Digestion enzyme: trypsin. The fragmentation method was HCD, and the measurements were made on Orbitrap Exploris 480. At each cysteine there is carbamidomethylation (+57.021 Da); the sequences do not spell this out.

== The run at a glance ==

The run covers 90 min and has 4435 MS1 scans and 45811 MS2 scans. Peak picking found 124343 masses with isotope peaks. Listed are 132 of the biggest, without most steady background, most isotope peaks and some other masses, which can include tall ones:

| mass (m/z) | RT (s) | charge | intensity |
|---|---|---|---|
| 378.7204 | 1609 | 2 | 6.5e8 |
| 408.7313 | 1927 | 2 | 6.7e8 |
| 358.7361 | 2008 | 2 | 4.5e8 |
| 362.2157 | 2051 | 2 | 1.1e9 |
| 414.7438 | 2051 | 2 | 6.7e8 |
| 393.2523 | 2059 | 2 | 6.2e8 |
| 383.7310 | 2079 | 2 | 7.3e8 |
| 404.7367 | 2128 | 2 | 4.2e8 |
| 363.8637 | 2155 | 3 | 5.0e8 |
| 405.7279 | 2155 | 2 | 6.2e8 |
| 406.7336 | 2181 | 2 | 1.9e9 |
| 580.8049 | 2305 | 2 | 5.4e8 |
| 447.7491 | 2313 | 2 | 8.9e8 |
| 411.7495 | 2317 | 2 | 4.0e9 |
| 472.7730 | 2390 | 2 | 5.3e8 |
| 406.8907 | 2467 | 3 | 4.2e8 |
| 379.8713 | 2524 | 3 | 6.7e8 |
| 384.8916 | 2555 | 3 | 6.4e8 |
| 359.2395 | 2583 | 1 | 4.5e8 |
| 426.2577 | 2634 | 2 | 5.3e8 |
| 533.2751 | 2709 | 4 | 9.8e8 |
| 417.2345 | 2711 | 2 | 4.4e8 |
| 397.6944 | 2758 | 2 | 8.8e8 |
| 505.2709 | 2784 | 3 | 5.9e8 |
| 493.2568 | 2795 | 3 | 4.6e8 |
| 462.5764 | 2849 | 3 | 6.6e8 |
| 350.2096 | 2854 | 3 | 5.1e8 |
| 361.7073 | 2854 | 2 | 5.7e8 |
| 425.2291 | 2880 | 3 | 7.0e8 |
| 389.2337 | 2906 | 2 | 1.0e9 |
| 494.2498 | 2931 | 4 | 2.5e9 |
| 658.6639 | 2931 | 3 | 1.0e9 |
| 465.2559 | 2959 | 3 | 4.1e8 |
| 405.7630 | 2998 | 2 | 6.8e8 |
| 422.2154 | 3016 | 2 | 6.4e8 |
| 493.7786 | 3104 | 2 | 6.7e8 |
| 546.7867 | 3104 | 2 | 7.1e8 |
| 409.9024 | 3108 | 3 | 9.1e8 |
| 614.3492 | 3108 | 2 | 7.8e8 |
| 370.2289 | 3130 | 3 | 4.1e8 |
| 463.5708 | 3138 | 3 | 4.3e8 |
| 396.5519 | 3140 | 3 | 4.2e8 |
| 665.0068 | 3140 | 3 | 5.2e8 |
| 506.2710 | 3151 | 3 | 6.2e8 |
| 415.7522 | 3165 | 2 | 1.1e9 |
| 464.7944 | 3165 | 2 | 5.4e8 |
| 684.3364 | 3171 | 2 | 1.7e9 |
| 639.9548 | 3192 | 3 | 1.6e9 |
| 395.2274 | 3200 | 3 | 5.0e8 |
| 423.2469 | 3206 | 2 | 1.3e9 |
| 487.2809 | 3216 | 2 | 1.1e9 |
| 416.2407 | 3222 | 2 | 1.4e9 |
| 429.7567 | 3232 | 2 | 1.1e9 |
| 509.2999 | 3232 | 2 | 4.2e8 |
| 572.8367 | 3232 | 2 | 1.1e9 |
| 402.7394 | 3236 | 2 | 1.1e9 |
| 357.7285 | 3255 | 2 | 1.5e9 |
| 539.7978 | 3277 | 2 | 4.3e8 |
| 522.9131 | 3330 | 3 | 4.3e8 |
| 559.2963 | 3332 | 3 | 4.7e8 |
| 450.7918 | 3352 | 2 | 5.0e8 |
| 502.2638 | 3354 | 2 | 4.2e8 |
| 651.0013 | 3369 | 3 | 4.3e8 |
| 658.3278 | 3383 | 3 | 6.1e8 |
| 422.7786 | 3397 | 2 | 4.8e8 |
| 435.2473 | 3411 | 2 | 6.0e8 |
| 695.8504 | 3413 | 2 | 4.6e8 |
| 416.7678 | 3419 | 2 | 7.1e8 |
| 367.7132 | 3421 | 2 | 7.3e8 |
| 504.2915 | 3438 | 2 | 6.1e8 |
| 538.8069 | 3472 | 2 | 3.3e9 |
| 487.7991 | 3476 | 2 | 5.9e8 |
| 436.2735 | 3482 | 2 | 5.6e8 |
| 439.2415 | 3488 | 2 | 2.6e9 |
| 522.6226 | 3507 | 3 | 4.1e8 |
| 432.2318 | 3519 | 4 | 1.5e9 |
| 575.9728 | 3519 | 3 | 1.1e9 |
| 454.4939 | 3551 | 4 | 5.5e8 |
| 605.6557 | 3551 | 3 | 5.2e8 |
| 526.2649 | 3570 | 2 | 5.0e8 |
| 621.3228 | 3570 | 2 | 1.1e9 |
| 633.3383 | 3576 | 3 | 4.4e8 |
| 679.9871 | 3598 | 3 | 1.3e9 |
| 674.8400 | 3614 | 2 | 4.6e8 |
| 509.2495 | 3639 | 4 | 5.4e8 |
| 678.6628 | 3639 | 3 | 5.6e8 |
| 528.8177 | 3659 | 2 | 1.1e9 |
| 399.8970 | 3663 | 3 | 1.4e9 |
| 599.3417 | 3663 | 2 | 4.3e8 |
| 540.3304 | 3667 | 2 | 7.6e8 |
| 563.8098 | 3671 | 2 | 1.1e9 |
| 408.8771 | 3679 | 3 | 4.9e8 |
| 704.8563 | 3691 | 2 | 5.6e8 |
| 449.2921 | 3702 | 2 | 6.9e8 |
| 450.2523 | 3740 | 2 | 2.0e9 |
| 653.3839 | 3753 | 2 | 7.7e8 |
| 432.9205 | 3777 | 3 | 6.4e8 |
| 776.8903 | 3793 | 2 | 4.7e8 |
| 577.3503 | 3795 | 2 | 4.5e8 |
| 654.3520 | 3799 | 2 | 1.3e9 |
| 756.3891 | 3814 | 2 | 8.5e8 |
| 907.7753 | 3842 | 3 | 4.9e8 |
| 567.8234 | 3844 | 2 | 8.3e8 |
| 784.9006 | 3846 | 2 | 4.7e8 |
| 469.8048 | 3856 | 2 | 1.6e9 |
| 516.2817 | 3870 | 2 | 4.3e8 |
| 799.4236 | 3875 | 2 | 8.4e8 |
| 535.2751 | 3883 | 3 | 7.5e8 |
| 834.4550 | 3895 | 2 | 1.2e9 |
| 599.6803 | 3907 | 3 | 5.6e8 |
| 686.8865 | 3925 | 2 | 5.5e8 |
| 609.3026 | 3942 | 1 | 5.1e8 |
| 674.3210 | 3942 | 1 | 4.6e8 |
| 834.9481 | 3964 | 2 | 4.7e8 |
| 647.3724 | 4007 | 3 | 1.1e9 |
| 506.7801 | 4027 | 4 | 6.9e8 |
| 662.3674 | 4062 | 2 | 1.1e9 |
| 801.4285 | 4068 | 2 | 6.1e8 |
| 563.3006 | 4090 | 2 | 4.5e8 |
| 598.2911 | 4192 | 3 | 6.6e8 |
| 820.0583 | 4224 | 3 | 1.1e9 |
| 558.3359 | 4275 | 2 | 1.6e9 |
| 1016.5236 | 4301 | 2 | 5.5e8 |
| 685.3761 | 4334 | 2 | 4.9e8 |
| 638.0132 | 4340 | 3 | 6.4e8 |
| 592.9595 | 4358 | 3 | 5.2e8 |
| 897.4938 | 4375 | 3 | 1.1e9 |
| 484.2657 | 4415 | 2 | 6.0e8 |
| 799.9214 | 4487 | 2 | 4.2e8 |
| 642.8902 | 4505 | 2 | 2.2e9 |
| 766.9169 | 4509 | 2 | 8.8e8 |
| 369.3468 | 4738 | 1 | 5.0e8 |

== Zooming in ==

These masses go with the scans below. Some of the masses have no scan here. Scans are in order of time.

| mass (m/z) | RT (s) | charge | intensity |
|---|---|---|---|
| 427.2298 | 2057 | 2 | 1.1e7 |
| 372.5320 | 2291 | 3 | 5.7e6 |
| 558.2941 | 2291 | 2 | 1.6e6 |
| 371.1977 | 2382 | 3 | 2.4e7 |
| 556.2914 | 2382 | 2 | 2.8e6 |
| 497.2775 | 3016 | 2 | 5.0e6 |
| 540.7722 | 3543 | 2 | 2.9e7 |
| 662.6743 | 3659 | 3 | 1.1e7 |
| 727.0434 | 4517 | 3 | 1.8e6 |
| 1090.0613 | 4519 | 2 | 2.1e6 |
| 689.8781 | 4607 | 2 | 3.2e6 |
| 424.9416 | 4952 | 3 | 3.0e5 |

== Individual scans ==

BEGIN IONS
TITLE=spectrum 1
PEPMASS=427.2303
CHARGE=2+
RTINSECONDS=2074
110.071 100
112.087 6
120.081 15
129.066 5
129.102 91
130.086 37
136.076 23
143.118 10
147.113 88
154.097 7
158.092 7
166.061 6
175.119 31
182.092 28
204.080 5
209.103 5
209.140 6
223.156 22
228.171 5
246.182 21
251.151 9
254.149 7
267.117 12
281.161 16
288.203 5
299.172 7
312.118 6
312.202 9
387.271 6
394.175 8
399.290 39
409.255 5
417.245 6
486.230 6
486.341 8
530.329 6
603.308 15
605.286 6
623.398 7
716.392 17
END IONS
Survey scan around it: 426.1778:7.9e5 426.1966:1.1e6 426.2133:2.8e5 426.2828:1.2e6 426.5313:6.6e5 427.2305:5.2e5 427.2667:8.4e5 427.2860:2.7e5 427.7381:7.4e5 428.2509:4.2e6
Call: HIEGELR, probability 99%
What each peak is:
* 110.071 = imm(H)
* 112.087 = imm(R-NH3)
* 158.092 = y1-NH3
* 175.119 = y1
* 223.156 = a2
* 251.151 = b2
* 288.203 = y2
* 417.245 = y3
* 603.308 = y5
* 716.392 = y6

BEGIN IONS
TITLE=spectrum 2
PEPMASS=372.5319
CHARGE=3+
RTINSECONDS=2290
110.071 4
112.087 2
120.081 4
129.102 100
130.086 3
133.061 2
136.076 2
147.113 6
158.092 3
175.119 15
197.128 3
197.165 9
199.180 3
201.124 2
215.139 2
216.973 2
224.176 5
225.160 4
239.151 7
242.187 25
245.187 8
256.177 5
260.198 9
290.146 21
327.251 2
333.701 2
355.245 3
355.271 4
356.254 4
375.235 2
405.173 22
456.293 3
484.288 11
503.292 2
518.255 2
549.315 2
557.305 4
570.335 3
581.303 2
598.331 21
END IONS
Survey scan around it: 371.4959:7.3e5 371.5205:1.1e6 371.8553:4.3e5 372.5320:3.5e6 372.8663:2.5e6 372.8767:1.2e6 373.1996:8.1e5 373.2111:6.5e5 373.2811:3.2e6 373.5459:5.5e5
Call: VRVENIDDR, probability 99%
What each peak is:
* 112.087 = imm(R-NH3)
* 120.081 = b2-NH3++
* 158.092 = y1-NH3
* 175.119 = y1
* 239.151 = b2-NH3
* 256.177 = b2
* 290.146 = y2
* 327.251 = a3
* 355.245 = b3
* 405.173 = y3
* 456.293 = a4
* 484.288 = b4
* 518.255 = y4
* 570.335 = a5
* 581.303 = b5-NH3
* 598.331 = b5

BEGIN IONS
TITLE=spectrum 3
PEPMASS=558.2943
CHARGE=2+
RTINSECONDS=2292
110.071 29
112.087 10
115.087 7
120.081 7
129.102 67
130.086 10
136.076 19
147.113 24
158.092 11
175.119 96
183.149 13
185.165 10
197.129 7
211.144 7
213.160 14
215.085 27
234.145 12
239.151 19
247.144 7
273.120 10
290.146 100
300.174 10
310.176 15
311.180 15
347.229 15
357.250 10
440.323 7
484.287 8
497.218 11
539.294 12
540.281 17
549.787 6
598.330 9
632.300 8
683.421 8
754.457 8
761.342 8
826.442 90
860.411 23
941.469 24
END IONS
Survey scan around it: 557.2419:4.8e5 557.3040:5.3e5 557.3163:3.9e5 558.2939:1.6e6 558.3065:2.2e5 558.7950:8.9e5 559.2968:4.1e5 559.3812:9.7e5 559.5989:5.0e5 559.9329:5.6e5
Same neutral mass as scan 2, in a different charge state and at about the same time. The peaks in common include that scan's b4, b5, y1 and y2.
Call: VRVENIDDR, probability 99%
What each peak is:
* 112.087 = imm(R-NH3)
* 158.092 = y1-NH3
* 175.119 = y1
* 239.151 = b2-NH3
* 273.120 = y2-NH3
* 290.146 = y2
* 484.287 = b4
* 549.787 = parent-NH3++
* 598.330 = b5
* 632.300 = y5
* 761.342 = y6
* 826.442 = b7
* 860.411 = y7
* 941.469 = b8

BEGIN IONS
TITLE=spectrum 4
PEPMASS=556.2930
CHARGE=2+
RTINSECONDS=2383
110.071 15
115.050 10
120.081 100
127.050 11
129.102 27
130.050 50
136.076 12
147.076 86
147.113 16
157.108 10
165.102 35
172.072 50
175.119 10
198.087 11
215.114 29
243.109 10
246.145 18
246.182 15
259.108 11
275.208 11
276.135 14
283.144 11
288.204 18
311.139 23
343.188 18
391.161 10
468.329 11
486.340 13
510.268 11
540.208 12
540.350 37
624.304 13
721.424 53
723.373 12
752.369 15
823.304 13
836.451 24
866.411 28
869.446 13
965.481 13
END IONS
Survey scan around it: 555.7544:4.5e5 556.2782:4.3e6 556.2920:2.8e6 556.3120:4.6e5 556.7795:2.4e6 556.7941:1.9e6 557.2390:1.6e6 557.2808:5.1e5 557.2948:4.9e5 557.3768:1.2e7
Call: FQDPSYVKK, probability 98%
What each peak is:
* 120.081 = imm(F)
* 129.102 = y1-H2O
* 136.076 = imm(Y)
* 147.113 = y1
* 259.108 = b2-NH3
* 275.208 = y2
* 276.135 = b2
* 391.161 = b3
* 721.424 = y6
* 836.451 = y7
* 965.481 = b8

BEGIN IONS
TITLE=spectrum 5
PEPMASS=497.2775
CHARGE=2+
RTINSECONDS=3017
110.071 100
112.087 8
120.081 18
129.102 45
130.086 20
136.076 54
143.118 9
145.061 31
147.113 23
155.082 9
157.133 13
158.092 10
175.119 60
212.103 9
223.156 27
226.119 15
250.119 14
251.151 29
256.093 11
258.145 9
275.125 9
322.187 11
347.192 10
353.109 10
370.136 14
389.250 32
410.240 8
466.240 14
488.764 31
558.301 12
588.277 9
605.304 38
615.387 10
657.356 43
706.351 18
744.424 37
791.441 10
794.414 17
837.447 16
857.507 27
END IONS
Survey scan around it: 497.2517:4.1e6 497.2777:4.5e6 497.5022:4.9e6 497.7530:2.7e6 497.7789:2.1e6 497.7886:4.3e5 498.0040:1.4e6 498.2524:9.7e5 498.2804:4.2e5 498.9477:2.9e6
Call: RSVFDTIR, probability 95%
What each peak is:
* 112.087 = imm(R-NH3)
* 120.081 = imm(F)
* 158.092 = y1-NH3
* 175.119 = y1
* 389.250 = y3
* 488.764 = parent-NH3++
* 588.277 = b5-NH3
* 605.304 = b5
* 706.351 = b6
* 837.447 = y7

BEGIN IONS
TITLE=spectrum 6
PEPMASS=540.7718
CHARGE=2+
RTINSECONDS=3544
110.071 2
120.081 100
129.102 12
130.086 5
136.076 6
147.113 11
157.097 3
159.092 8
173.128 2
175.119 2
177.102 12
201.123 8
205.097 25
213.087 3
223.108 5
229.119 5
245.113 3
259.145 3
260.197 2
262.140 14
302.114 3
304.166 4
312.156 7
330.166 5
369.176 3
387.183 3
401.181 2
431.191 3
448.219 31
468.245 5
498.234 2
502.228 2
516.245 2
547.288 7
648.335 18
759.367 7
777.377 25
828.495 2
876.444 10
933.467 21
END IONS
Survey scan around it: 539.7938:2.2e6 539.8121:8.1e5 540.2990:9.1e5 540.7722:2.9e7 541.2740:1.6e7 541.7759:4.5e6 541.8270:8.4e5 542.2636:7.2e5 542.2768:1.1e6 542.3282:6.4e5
Call: FGVETVWDK, probability 99%
What each peak is:
* 120.081 = imm(F)
* 129.102 = y1-H2O
* 130.086 = y1-NH3
* 147.113 = y1
* 157.097 = int(GV)
* 159.092 = imm(W)
* 173.128 = int(TV-CO)
* 177.102 = a2
* 201.123 = int(TV)
* 205.097 = b2
* 229.119 = int(VE)
* 245.113 = y2-NH3
* 262.140 = y2
* 302.114 = int(WD)
* 304.166 = b3
* 312.156 = int(VET-H2O)
* 330.166 = int(VET)
* 401.181 = int(VWD)
* 431.191 = y3-NH3
* 448.219 = y3
* 502.228 = int(TVWD)
* 516.245 = b5-H2O
* 547.288 = y4
* 648.335 = y5
* 759.367 = y6-H2O
* 777.377 = y6
* 876.444 = y7
* 933.467 = y8

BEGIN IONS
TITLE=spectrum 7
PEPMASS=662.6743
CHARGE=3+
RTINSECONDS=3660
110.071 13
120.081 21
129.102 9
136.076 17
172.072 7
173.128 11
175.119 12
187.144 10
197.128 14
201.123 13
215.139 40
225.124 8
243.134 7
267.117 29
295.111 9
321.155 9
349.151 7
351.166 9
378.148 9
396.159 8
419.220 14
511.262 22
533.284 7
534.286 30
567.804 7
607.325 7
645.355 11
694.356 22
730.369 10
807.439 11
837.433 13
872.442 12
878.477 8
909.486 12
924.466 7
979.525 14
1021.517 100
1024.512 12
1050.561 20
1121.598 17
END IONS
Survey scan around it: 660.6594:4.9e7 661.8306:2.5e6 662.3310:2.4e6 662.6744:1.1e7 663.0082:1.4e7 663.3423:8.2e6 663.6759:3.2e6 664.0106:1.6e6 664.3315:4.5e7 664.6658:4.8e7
Call: EIGNIGSGHAATALSTMLSR, probability 99%
What each peak is:
* 110.071 = imm(H)
* 175.119 = y1
* 215.139 = a2
* 225.124 = b2-H2O
* 243.134 = b2
* 607.325 = y5
* 694.356 = y6
* 730.369 = y15++
* 807.439 = y7
* 872.442 = y18++
* 878.477 = y8
* 979.525 = y9
* 1050.561 = y10
* 1121.598 = y11

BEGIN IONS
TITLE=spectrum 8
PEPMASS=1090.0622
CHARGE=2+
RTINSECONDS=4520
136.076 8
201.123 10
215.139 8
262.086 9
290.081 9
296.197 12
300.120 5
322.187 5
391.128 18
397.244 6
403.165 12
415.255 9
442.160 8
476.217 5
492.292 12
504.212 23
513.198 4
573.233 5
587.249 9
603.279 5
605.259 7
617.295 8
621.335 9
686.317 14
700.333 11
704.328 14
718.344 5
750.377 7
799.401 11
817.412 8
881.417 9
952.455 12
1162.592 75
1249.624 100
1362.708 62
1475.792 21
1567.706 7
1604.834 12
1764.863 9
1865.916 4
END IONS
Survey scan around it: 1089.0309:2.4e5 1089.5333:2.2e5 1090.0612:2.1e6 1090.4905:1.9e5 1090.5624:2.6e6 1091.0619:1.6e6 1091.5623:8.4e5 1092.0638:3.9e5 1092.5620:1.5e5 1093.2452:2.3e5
Call: VTITCEIISPIAMEEGLRF, probability 99%
What each peak is:
* 201.123 = b2
* 215.139 = int(TI)
* 262.086 = int(TC)
* 290.081 = int(CE)
* 296.197 = b3-H2O
* 322.187 = y2
* 391.128 = int(TCE)
* 397.244 = b4-H2O
* 403.165 = int(CEI)
* 415.255 = b4
* 476.217 = int(TITC)
* 492.292 = y4
* 504.212 = int(ITCE)
* 621.335 = y5
* 686.317 = b6-H2O
* 704.328 = b6
* 750.377 = y6
* 799.401 = b7-H2O
* 817.412 = b7
* 881.417 = y7
* 952.455 = y8
* 1162.592 = y10
* 1249.624 = y11
* 1362.708 = y12
* 1475.792 = y13
* 1604.834 = y14
* 1764.863 = y15
* 1865.916 = y16

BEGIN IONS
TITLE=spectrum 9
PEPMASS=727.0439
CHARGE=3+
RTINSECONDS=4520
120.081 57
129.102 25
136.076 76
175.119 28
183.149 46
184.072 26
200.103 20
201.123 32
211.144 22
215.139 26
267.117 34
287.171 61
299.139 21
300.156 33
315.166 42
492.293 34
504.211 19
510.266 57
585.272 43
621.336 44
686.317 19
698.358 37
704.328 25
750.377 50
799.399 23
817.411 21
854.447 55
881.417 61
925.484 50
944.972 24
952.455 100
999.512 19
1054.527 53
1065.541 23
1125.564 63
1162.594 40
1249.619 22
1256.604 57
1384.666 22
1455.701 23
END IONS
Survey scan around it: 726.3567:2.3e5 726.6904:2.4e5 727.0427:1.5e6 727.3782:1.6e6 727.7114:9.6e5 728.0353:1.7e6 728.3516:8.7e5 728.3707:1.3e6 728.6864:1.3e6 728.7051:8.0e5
The same neutral mass as scan 8, at another charge and at about the same time. Recurring here: that scan's b7, y4, y5, y6, y7, y8, y10 and y11.
Call: VTITCEIISPIAMEEGLRF, probability 99%
What each peak is:
* 120.081 = imm(F)
* 201.123 = b2
* 300.156 = int(EGL)
* 492.293 = y4
* 504.211 = int(ITCE)
* 621.336 = y5
* 686.317 = b6-H2O
* 704.328 = b6
* 750.377 = y6
* 799.399 = b7-H2O
* 817.411 = b7
* 881.417 = y7
* 952.455 = y8
* 999.512 = b9-H2O
* 1065.541 = y9
* 1162.594 = y10
* 1249.619 = y11

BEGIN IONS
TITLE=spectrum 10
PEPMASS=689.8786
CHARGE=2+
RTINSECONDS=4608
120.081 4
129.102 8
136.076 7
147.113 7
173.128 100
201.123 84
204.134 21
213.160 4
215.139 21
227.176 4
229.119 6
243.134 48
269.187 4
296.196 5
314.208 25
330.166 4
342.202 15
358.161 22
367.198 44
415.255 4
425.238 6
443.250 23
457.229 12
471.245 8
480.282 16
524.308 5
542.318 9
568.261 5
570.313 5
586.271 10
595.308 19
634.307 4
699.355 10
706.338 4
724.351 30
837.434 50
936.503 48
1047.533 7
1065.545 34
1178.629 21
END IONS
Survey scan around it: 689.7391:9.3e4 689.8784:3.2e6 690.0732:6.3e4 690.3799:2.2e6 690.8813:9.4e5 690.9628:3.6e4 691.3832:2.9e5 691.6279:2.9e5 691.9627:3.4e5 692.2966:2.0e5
Call: SLLEVLEDIYGK, probability 99%
What each peak is:
* 129.102 = y1-H2O
* 136.076 = imm(Y)
* 147.113 = y1
* 173.128 = a2
* 201.123 = b2
* 204.134 = y2
* 213.160 = int(VL)
* 215.139 = int(LE-CO)
* 227.176 = int(LL)
* 229.119 = int(EV)
* 243.134 = int(LE)
* 296.196 = b3-H2O
* 314.208 = b3
* 342.202 = int(LEV)
* 358.161 = int(LED)
* 367.198 = y3
* 415.255 = a4
* 425.238 = b4-H2O
* 443.250 = b4
* 457.229 = int(VLED)
* 471.245 = int(EVLE)
* 480.282 = y4
* 524.308 = b5-H2O
* 542.318 = b5
* 595.308 = y5
* 706.338 = y6-H2O
* 724.351 = y6
* 837.434 = y7
* 936.503 = y8
* 1047.533 = y9-H2O
* 1065.545 = y9
* 1178.629 = y10

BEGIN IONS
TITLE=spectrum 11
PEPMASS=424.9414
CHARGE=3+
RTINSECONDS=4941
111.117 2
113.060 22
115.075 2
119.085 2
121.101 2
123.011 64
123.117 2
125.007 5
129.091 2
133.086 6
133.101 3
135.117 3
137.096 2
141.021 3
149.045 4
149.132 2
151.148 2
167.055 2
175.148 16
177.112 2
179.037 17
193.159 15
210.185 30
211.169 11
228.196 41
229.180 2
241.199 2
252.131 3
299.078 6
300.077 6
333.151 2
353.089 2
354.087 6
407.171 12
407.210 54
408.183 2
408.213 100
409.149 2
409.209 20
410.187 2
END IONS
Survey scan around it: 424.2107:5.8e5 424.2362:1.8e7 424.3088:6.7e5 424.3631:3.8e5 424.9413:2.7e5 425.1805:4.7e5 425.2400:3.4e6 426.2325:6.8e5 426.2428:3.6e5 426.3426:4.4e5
Call: no peptide assigned

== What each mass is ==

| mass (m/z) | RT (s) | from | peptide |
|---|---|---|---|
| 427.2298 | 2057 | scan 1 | HIEGELR |
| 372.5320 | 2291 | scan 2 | VRVENIDDR |
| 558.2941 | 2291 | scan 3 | VRVENIDDR |
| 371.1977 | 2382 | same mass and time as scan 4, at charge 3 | FQDPSYVKK |
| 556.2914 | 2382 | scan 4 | FQDPSYVKK |
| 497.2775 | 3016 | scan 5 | RSVFDTIR |
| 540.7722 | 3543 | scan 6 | FGVETVWDK |
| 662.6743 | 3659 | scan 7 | EIGNIGSGHAATALSTMLSR |
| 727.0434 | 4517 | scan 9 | VTITCEIISPIAMEEGLRF |
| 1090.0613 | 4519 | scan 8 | VTITCEIISPIAMEEGLRF |
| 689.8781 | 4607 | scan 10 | SLLEVLEDIYGK |
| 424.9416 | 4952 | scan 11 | no label |